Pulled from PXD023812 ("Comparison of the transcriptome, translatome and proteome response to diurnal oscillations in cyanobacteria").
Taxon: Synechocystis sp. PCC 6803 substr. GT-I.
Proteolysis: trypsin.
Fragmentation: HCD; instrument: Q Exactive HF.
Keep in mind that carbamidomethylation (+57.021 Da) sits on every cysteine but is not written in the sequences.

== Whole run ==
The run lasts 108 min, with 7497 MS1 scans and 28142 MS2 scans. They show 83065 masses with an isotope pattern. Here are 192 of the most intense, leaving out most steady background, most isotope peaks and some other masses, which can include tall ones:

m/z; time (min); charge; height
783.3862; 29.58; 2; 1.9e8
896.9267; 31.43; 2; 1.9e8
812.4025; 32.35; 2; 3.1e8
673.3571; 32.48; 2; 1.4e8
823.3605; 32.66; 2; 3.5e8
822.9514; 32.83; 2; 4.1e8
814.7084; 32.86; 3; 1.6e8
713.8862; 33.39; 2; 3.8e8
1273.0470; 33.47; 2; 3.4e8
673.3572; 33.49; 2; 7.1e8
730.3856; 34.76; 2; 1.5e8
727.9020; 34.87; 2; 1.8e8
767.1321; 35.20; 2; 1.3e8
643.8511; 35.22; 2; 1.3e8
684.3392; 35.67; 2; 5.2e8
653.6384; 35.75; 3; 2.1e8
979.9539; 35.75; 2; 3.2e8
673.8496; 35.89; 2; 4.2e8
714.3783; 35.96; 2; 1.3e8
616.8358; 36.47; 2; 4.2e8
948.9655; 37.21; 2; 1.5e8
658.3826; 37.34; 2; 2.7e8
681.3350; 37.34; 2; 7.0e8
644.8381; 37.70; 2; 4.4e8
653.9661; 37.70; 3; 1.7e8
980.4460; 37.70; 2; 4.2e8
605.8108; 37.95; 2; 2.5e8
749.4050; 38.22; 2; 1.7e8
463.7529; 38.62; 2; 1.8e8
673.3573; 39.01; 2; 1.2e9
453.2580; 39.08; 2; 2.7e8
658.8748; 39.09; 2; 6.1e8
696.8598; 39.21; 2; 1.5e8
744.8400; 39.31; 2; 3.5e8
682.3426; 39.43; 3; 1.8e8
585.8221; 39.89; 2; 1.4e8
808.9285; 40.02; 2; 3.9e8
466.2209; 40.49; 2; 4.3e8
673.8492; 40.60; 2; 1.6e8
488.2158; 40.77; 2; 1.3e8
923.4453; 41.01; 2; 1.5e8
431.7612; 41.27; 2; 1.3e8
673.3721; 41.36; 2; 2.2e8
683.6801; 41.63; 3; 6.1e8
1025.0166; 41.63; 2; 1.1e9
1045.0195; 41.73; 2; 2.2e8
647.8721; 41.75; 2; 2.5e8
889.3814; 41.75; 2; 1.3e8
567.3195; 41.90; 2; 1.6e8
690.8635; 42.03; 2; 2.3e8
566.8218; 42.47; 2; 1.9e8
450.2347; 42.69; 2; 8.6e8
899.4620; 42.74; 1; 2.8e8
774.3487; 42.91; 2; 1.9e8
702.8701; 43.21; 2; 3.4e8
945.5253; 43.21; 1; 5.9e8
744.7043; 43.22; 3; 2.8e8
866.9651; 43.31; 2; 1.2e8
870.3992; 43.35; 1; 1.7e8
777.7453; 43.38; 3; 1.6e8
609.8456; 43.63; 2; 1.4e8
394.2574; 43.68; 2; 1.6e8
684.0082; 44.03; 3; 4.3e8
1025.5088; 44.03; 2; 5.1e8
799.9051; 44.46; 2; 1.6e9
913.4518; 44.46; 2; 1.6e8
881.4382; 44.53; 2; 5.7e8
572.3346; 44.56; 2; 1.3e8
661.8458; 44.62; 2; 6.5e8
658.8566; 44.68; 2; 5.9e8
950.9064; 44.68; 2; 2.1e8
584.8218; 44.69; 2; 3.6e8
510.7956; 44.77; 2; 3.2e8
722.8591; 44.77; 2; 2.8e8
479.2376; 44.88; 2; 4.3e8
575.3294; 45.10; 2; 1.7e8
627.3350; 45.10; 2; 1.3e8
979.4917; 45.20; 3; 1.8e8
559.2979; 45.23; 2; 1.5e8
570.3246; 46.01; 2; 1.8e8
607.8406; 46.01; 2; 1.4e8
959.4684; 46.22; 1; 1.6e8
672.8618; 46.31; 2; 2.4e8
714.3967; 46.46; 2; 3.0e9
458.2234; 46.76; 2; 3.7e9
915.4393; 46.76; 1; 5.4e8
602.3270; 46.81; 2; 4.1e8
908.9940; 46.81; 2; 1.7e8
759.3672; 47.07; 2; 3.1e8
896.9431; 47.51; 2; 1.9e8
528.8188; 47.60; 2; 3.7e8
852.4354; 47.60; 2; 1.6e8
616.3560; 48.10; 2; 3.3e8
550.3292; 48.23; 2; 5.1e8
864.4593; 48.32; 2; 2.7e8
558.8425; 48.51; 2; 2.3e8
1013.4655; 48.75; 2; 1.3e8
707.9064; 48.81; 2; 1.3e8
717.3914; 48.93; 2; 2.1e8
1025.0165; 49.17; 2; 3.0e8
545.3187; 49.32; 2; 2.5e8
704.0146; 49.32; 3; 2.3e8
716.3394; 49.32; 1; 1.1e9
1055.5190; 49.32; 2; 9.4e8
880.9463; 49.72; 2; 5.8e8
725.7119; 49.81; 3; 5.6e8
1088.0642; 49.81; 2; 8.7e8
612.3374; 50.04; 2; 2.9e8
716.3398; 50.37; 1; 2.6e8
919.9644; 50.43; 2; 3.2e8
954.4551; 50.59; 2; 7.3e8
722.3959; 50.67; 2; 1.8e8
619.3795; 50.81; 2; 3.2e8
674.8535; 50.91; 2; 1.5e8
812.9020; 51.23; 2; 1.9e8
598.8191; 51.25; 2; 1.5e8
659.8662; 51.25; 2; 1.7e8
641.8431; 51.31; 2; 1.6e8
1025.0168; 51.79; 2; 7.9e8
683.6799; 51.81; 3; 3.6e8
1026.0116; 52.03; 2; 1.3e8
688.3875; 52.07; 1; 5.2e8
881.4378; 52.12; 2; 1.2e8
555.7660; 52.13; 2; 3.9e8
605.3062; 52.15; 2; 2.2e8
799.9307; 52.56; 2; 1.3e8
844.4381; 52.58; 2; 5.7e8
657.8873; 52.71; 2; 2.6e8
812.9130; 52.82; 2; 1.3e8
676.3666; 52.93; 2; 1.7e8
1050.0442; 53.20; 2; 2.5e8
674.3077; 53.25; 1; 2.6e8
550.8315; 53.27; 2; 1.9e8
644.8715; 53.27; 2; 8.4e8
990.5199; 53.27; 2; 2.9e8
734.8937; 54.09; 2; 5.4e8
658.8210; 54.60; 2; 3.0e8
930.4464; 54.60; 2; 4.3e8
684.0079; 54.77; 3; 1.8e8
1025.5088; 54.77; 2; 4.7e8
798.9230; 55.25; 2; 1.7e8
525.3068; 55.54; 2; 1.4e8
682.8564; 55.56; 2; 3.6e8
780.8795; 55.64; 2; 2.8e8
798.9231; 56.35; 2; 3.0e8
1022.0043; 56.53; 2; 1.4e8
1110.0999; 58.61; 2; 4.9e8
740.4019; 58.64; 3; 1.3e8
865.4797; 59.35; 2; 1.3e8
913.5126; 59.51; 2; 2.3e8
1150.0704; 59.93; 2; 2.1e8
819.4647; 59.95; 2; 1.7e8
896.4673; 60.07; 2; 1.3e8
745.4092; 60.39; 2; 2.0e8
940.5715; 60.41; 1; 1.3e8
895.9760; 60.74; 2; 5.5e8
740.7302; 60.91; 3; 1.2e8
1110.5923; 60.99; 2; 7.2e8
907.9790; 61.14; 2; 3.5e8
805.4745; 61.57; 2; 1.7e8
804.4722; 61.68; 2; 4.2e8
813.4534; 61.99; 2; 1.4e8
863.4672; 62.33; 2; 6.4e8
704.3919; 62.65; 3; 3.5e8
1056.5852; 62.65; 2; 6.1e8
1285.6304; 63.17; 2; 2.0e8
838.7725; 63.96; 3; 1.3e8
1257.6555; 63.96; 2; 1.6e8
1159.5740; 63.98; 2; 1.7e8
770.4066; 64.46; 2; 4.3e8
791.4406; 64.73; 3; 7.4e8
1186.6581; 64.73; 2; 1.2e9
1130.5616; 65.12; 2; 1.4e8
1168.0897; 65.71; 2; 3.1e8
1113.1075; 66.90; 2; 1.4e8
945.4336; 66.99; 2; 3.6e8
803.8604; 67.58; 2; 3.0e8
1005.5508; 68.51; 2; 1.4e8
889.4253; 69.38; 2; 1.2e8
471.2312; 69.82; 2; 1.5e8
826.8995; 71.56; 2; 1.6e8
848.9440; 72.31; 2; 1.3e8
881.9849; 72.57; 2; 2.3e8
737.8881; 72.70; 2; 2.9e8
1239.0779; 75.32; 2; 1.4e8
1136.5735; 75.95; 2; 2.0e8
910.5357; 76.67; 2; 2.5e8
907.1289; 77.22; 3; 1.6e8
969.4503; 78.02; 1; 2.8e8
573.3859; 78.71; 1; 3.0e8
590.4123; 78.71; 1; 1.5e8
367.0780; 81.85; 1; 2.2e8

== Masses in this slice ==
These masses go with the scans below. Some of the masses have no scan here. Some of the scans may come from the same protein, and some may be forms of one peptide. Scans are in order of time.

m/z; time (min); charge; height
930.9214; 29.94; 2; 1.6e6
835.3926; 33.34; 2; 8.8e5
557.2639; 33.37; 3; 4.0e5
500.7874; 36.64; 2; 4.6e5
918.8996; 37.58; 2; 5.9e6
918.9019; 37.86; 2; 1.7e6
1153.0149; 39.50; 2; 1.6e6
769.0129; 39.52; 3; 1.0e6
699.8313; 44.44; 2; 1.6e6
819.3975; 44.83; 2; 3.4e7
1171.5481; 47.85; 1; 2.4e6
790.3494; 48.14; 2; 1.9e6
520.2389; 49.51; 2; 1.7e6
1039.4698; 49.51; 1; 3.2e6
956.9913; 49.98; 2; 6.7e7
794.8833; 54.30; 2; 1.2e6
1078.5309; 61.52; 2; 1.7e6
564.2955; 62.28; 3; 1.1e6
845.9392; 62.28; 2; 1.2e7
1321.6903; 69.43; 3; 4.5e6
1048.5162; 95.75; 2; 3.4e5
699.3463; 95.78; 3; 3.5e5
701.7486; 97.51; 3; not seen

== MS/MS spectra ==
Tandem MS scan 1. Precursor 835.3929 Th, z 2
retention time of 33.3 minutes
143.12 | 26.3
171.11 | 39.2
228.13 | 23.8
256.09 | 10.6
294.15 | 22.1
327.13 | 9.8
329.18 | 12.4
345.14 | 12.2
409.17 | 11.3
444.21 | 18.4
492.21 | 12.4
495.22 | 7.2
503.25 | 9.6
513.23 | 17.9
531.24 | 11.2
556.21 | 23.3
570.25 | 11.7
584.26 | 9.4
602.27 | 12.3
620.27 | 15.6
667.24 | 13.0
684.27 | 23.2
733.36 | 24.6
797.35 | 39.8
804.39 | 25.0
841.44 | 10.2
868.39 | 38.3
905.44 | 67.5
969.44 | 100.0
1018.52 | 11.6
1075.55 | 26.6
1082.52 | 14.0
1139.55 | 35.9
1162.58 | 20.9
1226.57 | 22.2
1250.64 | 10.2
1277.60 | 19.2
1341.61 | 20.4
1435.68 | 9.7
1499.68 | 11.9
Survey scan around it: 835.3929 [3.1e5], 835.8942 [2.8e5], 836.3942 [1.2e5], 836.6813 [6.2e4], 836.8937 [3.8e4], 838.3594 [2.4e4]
Best candidate: VAGTDSGITALQM[Oxidation]DM[Oxidation]K
Confidence: secure, 99%
Source protein: Polyribonucleotide nucleotidyltransferase (pnp, P72659)
Fragment annotation: y8 969.44 | y8-CH4SO 905.44 | y6 797.35 | b2 171.11 | y7 868.39 | y10 1139.55 | y10-CH4SO 1075.55 | a2 143.12 | y7-CH4SO 804.39 | y6-CH4SO 733.36 | b3 228.13 | y4 556.21 | y5 684.27 | y11 1226.57 | y2 294.15 | y11-CH4SO 1162.58 | y12 1341.61 | y12-CH4SO 1277.60 | b5 444.21 | b6-H2O 513.23 | y5-CH4SO 620.27 | y9 1082.52 | y5-NH3 667.24 | y4-CH4SO 492.21 | b4 329.18 | int. AGTD 345.14 | y14 1499.68 | b7-H2O 570.25 | y9-CH4SO 1018.52 | y3 409.17 | b6 531.24 | y14-CH4SO 1435.68 | a6 503.25

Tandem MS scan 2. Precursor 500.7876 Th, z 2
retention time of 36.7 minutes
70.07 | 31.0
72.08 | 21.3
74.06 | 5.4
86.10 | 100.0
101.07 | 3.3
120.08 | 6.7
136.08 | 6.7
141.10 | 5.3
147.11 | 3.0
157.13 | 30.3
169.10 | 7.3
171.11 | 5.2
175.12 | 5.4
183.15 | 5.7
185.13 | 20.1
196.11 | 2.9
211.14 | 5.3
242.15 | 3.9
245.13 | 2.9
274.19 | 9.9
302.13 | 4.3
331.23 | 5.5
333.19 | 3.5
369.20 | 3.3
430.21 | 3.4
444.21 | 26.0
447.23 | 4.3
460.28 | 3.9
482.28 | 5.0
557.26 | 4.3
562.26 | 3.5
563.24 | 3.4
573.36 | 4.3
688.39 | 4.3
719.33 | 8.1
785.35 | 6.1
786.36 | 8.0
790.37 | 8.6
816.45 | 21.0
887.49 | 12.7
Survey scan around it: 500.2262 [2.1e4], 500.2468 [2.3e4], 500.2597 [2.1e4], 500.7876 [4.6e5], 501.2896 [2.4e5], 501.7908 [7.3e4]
Best candidate: IAGADIEALK
Confidence: secure, 99%
Source protein: Acetyltransferase (act, Q79EF3)
Fragment annotation: imm(L/I) 86.10 | a2 157.13 | y8 816.45 | b2 185.13 | y9 887.49 | y3 331.23 | y5 573.36 | y6 688.39 | y4 460.28 | b3 242.15 | y1 147.11

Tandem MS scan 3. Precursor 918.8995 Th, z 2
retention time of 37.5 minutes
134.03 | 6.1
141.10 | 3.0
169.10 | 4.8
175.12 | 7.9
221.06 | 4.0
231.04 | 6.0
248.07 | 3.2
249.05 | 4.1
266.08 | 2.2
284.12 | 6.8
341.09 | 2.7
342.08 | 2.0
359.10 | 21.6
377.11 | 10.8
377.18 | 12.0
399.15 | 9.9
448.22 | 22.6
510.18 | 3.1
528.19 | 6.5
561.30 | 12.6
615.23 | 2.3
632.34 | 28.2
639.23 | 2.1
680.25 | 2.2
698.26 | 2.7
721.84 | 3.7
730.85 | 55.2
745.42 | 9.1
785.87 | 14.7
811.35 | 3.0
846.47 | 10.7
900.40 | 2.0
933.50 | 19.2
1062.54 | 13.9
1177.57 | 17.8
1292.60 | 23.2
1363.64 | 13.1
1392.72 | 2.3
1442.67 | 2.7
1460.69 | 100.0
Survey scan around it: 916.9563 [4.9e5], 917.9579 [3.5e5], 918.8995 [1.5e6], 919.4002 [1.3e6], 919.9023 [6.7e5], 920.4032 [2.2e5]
Best candidate: CSQ[Deamidated]PADDESTIALASDR
Confidence: probable, 85%
Source protein: Protein MrgA (mrgA, P73321)
Fragment annotation: y14 1460.69 | y14²⁺ 730.85 | y6 632.34 | y12 1292.60 | y4 448.22 | b3-H2O 359.10 | y9 933.50 | y11 1177.57 | y10 1062.54 | y13 1363.64 | y5 561.30 | y3 377.18 | b3 377.11 | y8 846.47 | int. PADD 399.15 | y7 745.42 | y1 175.12 | int. PAD 284.12 | int. PADDE 528.19 | int. PA 169.10 | y14-H2O²⁺ 721.84 | b2 248.07 | int. PA-CO 141.10 | y14-H2O 1442.67 | int. PADDES 615.23

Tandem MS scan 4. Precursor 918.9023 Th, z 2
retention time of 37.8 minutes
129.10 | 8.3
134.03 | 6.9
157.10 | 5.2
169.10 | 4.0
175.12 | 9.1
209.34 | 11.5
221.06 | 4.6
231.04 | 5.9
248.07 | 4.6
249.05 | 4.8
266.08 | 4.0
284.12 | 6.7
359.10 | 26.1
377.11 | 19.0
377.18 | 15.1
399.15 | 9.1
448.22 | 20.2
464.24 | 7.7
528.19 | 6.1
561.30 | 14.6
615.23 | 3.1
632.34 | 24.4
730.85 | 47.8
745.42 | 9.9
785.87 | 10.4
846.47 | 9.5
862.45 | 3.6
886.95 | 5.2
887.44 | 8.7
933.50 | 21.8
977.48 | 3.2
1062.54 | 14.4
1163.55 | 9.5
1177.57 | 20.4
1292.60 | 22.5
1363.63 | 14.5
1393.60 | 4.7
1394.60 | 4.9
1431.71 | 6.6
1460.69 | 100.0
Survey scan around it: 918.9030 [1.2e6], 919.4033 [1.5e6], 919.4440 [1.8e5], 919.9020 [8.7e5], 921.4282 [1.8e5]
The same precursor as scan 3 and at about the same time. Shared peaks include that scan's y8, y9, y10, y11, y12, y13, y14 and y14²⁺.
Best candidate: CSQ[Deamidated]PADDESTIALASDR
Confidence: probable, 85%
Source protein: Protein MrgA (mrgA, P73321)
Fragment annotation: y14 1460.69 | y14²⁺ 730.85 | b3-H2O 359.10 | y6 632.34 | y12 1292.60 | y9 933.50 | y11 1177.57 | y4 448.22 | b3 377.11 | y3 377.18 | y5 561.30 | y13 1363.63 | y10 1062.54 | y7 745.42 | y8 846.47 | y1 175.12 | int. PADD 399.15 | int. PAD 284.12 | int. PADDE 528.19 | b2 248.07 | int. PA 169.10 | int. PADDES 615.23

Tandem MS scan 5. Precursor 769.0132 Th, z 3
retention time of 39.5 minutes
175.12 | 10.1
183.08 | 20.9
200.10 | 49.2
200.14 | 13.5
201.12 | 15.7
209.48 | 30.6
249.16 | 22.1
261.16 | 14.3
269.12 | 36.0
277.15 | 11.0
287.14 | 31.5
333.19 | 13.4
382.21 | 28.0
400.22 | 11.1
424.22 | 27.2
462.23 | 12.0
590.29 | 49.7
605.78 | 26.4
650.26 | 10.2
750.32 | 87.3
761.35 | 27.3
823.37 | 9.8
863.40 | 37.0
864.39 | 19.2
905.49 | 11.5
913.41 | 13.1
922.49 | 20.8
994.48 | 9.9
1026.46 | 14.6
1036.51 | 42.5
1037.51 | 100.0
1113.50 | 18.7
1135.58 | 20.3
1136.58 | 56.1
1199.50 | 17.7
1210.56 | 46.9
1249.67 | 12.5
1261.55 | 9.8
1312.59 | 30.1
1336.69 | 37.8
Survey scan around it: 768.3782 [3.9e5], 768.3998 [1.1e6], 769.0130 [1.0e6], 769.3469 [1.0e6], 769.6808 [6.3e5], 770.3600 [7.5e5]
Best candidate: YLCGSSPVGSSPSYICGAETGR
Confidence: secure, 99%
Source protein: Slr1232 protein (slr1232, P73477)
Fragment annotation: y7 750.32 | y6 590.29 | y11 1210.56 | y8 863.40 | y6-NH3²⁺ 287.14 | y11²⁺ 605.78 | a2 249.16 | b8 864.39 | y10 1113.50 | y9 1026.46 | y3 333.19 | y4 462.23 | b2 277.15 | b6-H2O 650.26 | y1 175.12 | b13-H2O 1261.55

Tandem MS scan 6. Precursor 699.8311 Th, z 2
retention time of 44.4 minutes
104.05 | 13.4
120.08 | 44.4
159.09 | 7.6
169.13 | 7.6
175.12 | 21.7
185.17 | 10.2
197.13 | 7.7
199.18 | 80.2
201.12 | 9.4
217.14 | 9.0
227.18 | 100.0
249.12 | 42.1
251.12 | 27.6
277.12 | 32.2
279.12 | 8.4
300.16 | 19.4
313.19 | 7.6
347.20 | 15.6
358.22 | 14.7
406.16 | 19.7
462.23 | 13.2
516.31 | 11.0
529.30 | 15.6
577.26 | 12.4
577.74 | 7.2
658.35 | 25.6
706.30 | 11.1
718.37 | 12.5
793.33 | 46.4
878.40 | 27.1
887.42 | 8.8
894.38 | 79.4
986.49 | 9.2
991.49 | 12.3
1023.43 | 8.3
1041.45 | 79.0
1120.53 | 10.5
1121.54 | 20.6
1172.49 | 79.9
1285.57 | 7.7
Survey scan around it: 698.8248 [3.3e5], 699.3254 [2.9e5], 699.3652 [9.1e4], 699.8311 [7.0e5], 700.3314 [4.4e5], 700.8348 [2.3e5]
Best candidate: ILMFTSEDDATR
Confidence: secure, 99%
Source protein: Sll0860 protein (sll0860, P73586)
Fragment annotation: b2 227.18 | a2 199.18 | y10 1172.49 | y8 894.38 | y9 1041.45 | y7 793.33 | imm(F) 120.08 | int. FT 249.12 | int. MF-CO 251.12 | y1 175.12 | y3 347.20 | b3 358.22 | imm(M) 104.05 | y4 462.23 | y5 577.26 | y6 706.30 | int. MF 279.12 | y9-H2O 1023.43 | y11 1285.57 | y10-H2O²⁺ 577.74
Probable co-eluting peptide: FEEICSDLIDR (2+, m/z 698.82): b2 277.12 | b3 406.16 | y4 516.31 | y6 718.37 | y7 878.40 | y8 991.49 | y9 1120.53

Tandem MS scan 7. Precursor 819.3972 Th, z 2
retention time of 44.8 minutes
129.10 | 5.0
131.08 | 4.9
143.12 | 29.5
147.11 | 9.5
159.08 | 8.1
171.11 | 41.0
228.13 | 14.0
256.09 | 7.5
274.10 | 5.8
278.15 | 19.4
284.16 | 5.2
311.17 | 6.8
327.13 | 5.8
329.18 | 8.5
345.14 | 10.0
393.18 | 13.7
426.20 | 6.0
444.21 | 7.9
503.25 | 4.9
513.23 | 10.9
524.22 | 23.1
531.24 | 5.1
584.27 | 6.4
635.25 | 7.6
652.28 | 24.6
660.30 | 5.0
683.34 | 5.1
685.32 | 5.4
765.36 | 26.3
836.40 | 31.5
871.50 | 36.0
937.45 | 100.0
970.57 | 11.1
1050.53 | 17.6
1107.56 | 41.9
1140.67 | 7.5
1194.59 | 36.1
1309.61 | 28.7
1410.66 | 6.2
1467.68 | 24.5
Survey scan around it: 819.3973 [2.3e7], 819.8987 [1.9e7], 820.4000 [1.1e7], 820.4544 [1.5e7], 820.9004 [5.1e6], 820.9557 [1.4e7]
Relative to scan 1, this peptide measures about 31.99 Da lighter. Recurring here: that scan's b2, b3, b4, b5 and b6. Shifted by that mass: that scan's y4 to 524.22, y5 to 652.28, y6 to 765.36, y7 to 836.40, y8 to 937.45.
Best candidate: VAGTDSGITALQMDMK
Confidence: secure, 99%
Source protein: Polyribonucleotide nucleotidyltransferase (pnp, P72659)
Fragment annotation: y8 937.45 | y10 1107.56 | b2 171.11 | y11 1194.59 | y7 836.40 | a2 143.12 | y12 1309.61 | y6 765.36 | y5 652.28 | y14 1467.68 | y4 524.22 | y2 278.15 | y9 1050.53 | b3 228.13 | y3 393.18 | b6-H2O 513.23 | int. AGTD 345.14 | y1 147.11 | b4 329.18 | int. GT 159.08 | b5 444.21 | y5-NH3 635.25 | int. GTD-H2O 256.09 | b4-H2O 311.17 | y13 1410.66 | b5-H2O 426.20 | int. GTD 274.10 | b8-H2O 683.34 | b6 531.24 | y1-H2O 129.10 | a6 503.25 | int. GT-CO 131.08

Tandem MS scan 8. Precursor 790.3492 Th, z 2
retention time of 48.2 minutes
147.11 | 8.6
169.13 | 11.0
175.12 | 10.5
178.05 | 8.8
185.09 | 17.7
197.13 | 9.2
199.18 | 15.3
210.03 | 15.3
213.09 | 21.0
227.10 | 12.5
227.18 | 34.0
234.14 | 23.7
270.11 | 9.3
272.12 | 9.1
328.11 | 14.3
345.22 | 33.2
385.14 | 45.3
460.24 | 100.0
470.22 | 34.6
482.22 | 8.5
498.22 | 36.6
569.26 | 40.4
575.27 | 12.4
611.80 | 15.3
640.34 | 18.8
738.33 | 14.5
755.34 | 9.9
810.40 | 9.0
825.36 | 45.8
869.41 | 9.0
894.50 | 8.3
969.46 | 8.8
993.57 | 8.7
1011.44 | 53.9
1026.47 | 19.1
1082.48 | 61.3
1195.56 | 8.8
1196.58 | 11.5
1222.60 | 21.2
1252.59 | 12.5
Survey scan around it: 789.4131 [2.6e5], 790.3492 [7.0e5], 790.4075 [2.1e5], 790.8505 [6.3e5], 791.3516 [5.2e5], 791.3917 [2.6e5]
Best candidate: DPDGLAWSYDPESK
Confidence: secure, 99%
Source protein: Slr0637 protein (slr0637, Q55715)
Fragment annotation: y4 460.24 | y9 1082.48 | y8 1011.44 | y7 825.36 | b4 385.14 | b6 569.26 | b5 498.22 | a5 470.22 | y2 234.14 | b2 213.09 | a2 185.09 | y6 738.33 | b3 328.11 | int. PE 227.10 | y11 1252.59 | y5 575.27 | b7 755.34 | int. PDG 270.11 | y10 1195.56 | y1 147.11

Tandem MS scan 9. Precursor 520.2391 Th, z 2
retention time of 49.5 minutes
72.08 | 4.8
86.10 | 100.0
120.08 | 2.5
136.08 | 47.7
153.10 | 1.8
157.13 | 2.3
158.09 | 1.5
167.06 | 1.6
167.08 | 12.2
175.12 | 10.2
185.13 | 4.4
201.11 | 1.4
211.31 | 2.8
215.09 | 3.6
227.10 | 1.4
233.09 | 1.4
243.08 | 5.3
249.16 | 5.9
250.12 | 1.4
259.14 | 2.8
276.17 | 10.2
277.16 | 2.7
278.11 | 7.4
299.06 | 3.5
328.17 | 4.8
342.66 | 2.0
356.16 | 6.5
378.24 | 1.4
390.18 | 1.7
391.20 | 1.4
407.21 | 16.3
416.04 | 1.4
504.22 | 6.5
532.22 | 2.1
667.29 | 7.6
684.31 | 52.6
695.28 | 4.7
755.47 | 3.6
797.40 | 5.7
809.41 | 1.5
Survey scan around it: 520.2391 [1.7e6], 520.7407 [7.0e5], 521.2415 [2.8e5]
Best candidate: [Gln->pyro-Glu]-QMIYNMTR
Confidence: secure, 99%
Source protein: Polyribonucleotide nucleotidyltransferase (pnp, P72659)
Fragment annotation: imm(L/I) 86.10 | y5 684.31 | imm(Y) 136.08 | y3 407.21 | y1 175.12 | y2 276.17 | y5-NH3 667.29 | int. YN 278.11 | b3 356.16 | y4-NH3 504.22 | int. IY-CO 249.16 | y6 797.40 | b2 243.08 | a3 328.17 | a2 215.09 | y2-NH3 259.14 | int. IY 277.16 | y5²⁺ 342.66 | y3-NH3 390.18 | y1-NH3 158.09 | int. YN-CO 250.12 | int. IYN 391.20

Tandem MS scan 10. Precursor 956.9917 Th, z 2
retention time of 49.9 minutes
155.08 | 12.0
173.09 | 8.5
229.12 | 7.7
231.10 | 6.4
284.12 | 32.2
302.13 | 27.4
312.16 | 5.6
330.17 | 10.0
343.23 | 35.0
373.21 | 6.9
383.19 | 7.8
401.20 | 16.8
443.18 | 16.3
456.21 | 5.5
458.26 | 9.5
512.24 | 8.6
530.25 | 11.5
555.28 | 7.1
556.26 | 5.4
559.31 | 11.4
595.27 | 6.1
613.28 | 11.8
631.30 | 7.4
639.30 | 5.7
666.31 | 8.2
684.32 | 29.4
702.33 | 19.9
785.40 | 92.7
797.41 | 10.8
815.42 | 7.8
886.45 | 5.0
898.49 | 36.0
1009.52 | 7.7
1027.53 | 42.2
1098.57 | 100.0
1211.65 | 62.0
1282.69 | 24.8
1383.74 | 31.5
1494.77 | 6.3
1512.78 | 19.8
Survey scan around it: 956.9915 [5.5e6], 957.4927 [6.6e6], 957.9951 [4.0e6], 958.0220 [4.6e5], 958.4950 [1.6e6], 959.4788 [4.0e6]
Best candidate: ATEVETAIAELPETDPVK
Confidence: secure, 99%
Source protein: Polyribonucleotide nucleotidyltransferase (pnp, P72659)
Fragment annotation: y10 1098.57 | y7 785.40 | y11 1211.65 | y9 1027.53 | y8 898.49 | y3 343.23 | b3-H2O 284.12 | y13 1383.74 | b7-H2O 684.32 | b3 302.13 | y12 1282.69 | b7 702.33 | y14 1512.78 | b4 401.20 | int. PETD 443.18 | b2-H2O 155.08 | b6-H2O 613.28 | b5 530.25 | y5 559.31 | b8-H2O 797.41 | int. TEV 330.17 | y4 458.26 | b5-H2O 512.24 | b2 173.09 | b4-H2O 383.19 | b8 815.42 | y9-H2O 1009.52 | int. EV 229.12 | b6 631.30 | a4 373.21 | int. TE 231.10 | y14-H2O 1494.77 | int. PETDPV 639.30 | int. DPV 312.16 | b9 886.45

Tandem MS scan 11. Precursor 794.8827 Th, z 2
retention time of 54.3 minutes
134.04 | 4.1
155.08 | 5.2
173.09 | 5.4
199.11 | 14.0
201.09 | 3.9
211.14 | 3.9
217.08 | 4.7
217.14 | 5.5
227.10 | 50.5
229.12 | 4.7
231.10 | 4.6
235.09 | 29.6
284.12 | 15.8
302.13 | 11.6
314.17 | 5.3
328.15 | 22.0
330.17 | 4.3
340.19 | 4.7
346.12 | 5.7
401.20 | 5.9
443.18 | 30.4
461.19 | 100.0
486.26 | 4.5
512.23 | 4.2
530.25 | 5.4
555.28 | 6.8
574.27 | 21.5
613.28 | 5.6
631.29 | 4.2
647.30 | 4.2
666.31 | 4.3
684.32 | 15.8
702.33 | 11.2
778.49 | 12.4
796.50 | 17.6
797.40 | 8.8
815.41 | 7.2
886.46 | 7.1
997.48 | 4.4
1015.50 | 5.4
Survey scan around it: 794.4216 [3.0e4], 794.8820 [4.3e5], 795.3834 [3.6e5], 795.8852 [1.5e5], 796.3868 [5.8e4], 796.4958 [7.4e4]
Relative to scan 10, this peptide measures about 324.22 Da lighter. Recurring here: that scan's b2, b3, b4, b5, b6, b7, b8 and b9. Shifted by that mass: that scan's y4 to 134.04 (y1 here), y5 to 235.09 (y2 here), y7 to 461.19 (y4 here), y8 to 574.27 (y5 here).
Best candidate: ATEVETAIAELPETD
Confidence: secure, 99%
Source protein: Polyribonucleotide nucleotidyltransferase (pnp, P72659)
Fragment annotation: y4 461.19 | int. PE 227.10 | y4-H2O 443.18 | y2 235.09 | int. PET 328.15 | y5 574.27 | b7-H2O 684.32 | b3-H2O 284.12 | int. PE-CO 199.11 | b3 302.13 | b7 702.33 | b8-H2O 797.40 | b8 815.41 | b9 886.46 | b4 401.20 | y3-H2O 346.12 | b6-H2O 613.28 | b2 173.09 | b5 530.25 | b10 1015.50 | int. IAE 314.17 | b2-H2O 155.08 | int. ELP 340.19 | y2-H2O 217.08 | int. EV 229.12 | int. TE 231.10 | b10-H2O 997.48 | int. TEV 330.17 | b5-H2O 512.23 | b6 631.29 | y1 134.04 | int. AE 201.09 | int. LP 211.14

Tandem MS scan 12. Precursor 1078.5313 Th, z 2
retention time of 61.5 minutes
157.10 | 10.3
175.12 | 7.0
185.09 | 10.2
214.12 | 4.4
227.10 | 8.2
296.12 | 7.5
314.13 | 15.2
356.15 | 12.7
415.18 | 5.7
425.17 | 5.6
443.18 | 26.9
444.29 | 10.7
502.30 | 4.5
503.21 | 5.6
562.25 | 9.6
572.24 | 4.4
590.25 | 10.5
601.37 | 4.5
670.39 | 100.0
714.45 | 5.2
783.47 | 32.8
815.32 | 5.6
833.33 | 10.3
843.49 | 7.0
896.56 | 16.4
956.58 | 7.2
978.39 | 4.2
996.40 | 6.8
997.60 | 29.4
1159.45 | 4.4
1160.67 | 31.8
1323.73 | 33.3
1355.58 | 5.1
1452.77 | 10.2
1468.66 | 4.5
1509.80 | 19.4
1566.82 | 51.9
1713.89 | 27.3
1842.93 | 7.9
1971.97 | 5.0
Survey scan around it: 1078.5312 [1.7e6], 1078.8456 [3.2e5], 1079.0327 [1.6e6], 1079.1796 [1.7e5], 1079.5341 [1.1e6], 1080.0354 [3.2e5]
Best candidate: SPEEFGGEYYTLLPEGLVR
Confidence: secure, 99%
Source protein: Sll0236 protein (sll0236, P73902)
Fragment annotation: y6 670.39 | y14 1566.82 | y11 1323.73 | y7 783.47 | y10 1160.67 | y9 997.60 | y15 1713.89 | b4 443.18 | y13 1509.80 | y8 896.56 | b3 314.13 | int. PEE 356.15 | y4 444.29 | b5 590.25 | b8 833.33 | a2 157.10 | b2 185.09 | y12 1452.77 | a5 562.25 | int. PE 227.10 | y16 1842.93 | b3-H2O 296.12 | y1 175.12 | b9 996.40 | a4 415.18 | b4-H2O 425.17 | b8-H2O 815.32 | int. PEEF 503.21 | b12-H2O 1355.58 | y17 1971.97 | b13-H2O 1468.66 | b5-H2O 572.24 | b10 1159.45 | b9-H2O 978.39

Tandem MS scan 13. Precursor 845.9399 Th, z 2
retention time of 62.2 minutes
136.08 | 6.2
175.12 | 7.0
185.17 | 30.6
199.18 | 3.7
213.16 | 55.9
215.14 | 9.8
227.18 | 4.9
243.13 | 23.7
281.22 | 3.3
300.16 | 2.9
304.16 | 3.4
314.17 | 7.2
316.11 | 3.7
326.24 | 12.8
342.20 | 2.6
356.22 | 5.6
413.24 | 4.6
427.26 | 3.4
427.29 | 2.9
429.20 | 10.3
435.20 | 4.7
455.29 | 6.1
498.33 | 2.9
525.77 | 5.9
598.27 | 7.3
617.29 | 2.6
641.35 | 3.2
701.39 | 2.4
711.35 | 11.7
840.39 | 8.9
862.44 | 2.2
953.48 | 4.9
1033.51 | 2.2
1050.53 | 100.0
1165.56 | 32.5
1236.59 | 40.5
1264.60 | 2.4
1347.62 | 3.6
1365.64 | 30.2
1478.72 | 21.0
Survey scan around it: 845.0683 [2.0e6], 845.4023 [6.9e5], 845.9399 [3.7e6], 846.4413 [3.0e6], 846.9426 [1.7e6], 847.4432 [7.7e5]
Best candidate: VLLEADPLELYMER
Confidence: secure, 99%
Source protein: Slr1658 protein (slr1658, P74659)
Fragment annotation: y8 1050.53 | b2 213.16 | y10 1236.59 | y9 1165.56 | a2 185.17 | y11 1365.64 | int. LE 243.13 | y12 1478.72 | b3 326.24 | y5 711.35 | int. LEAD 429.20 | int. LE-CO 215.14 | y6 840.39 | y4 598.27 | int. LEA 314.17 | y1 175.12 | imm(Y) 136.08 | b4 455.29 | y8²⁺ 525.77 | int. LLE 356.22 | int. LL 227.18 | y7 953.48 | y3 435.20 | int. LL-CO 199.18 | int. EAD 316.11 | y11-H2O 1347.62 | int. LLEA 427.26 | y2 304.16 | b6 641.35 | a4 427.29 | y8-NH3 1033.51

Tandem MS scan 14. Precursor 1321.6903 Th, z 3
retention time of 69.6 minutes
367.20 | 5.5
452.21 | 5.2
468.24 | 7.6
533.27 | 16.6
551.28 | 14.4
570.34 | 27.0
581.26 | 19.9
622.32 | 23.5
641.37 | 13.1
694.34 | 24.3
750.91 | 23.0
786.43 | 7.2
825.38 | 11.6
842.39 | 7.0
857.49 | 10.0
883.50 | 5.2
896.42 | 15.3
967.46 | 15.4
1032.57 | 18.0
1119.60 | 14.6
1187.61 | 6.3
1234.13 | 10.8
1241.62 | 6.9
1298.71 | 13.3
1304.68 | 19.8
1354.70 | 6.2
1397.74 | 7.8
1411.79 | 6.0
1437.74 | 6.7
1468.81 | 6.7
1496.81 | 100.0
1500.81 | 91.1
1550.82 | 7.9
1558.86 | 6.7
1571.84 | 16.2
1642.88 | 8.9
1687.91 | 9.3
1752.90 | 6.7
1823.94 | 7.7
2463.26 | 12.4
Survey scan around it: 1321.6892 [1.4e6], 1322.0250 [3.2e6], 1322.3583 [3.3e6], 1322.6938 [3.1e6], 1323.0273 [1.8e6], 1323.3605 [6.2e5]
Best candidate: [Gln->pyro-Glu]-QLAATTAPVVDHPLVPPQEELMAAPVGQSPFSQLAEIK
Confidence: probable, 90%
Source protein: Slr0637 protein (slr0637, Q55715)
Fragment annotation: b15 1496.81 | y14 1500.81 | int. PPQEEL 694.34 | b7-H2O 622.32 | y14²⁺ 750.91 | int. PPQEE 581.26 | y12 1304.68 | y9 1032.57 | y15 1571.84 | y10 1119.60 | b6-H2O 551.28 | b24 2463.26 | y23²⁺ 1234.13 | y16 1642.88 | b14 1397.74 | b5 468.24 | y15²⁺ 786.43 | a15 1468.81 | b12 1187.61 | b4 367.20 | int. PPQE 452.21

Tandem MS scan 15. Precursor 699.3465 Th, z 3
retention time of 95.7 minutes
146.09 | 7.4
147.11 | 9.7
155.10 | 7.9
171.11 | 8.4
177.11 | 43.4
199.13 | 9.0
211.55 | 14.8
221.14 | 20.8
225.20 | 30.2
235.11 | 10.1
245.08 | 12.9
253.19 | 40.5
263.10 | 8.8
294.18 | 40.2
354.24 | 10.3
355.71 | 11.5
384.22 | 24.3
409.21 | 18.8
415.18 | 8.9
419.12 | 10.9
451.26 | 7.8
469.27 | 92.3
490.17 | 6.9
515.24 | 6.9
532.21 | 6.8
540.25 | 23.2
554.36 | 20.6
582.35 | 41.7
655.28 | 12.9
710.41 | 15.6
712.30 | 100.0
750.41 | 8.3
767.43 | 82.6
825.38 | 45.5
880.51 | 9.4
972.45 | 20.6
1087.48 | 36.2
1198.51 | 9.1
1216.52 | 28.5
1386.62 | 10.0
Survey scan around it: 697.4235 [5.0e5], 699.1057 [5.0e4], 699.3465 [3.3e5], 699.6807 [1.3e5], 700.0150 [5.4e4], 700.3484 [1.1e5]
Best candidate: [Delta:H(2)C(2)]-ILTDIQGIEDFLGDMDFK
Confidence: probable, 90%
Source protein: Polyribonucleotide nucleotidyltransferase (pnp, P72659)
Fragment annotation: y6 712.30 | b4 469.27 | b7 767.43 | y7 825.38 | b5 582.35 | b2 253.19 | y2 294.18 | y9 1087.48 | a2 225.20 | y10 1216.52 | y4 540.25 | y8 972.45 | a5 554.36 | y3 409.21 | b6 710.41 | y5 655.28 | int. ED 245.08 | int. GDMD 419.12 | b3 354.24 | int. DF-CO 235.11 | y12 1386.62 | y1 147.11 | b8 880.51 | y10-H2O 1198.51 | int. GIED 415.18 | int. DF 263.10 | int. GI 171.11 | b7-NH3 750.41 | b4-H2O 451.26

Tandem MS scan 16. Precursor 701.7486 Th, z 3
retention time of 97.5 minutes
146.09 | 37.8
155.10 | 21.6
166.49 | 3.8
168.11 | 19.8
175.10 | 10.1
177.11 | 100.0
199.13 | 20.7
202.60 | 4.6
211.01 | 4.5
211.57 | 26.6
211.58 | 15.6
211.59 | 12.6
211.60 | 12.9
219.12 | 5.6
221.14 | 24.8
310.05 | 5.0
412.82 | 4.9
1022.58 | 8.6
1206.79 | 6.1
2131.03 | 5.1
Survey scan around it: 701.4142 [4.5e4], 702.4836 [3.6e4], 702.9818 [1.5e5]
Best candidate: no reliable match

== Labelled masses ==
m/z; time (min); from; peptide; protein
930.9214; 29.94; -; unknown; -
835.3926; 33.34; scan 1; VAGTDSGITALQM[Oxidation]DM[Oxidation]K; pnp
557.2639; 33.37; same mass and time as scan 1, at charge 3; VAGTDSGITALQM[Oxidation]DM[Oxidation]K; pnp
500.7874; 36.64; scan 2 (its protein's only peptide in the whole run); IAGADIEALK; act (rests on one peptide)
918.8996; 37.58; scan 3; CSQ[Deamidated]PADDESTIALASDR; mrgA
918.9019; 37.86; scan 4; CSQ[Deamidated]PADDESTIALASDR; mrgA
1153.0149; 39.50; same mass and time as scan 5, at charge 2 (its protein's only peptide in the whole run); YLCGSSPVGSSPSYICGAETGR; Slr1232 protein (P73477) (rests on one peptide)
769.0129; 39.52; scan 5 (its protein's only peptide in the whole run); YLCGSSPVGSSPSYICGAETGR; Slr1232 protein (P73477) (rests on one peptide)
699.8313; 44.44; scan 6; ILMFTSEDDATR; Sll0860 protein (P73586)
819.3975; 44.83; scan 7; VAGTDSGITALQMDMK; pnp
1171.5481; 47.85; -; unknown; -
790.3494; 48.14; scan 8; DPDGLAWSYDPESK; Slr0637 protein (Q55715)
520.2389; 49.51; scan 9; [Gln->pyro-Glu]-QMIYNMTR; pnp
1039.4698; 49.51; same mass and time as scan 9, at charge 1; [Gln->pyro-Glu]-QMIYNMTR; pnp
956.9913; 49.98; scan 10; ATEVETAIAELPETDPVK; pnp
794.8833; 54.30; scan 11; ATEVETAIAELPETD; pnp
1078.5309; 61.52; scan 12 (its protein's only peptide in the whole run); SPEEFGGEYYTLLPEGLVR; Sll0236 protein (P73902) (rests on one peptide)
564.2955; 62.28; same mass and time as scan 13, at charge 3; VLLEADPLELYMER; Slr1658 protein (P74659)
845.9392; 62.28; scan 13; VLLEADPLELYMER; Slr1658 protein (P74659)
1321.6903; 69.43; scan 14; [Gln->pyro-Glu]-QLAATTAPVVDHPLVPPQEELMAAPVGQSPFSQLAEIK; Slr0637 protein (Q55715)
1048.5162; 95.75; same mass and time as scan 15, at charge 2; [Delta:H(2)C(2)]-ILTDIQGIEDFLGDMDFK; pnp
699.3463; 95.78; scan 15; [Delta:H(2)C(2)]-ILTDIQGIEDFLGDMDFK; pnp
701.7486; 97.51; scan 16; unknown; -

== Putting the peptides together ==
- Scans 1, 7, 9, 10, 11 and 15: 5 peptides of Polyribonucleotide nucleotidyltransferase (pnp, P72659). These scans cover residues 275-292, 488-521 and 621-628 of its 718 residues.
- Scans 8 and 14: 2 peptides of Slr0637 protein (slr0637, Q55715). These scans cover residues 142-179 and 243-256 of its 261 residues.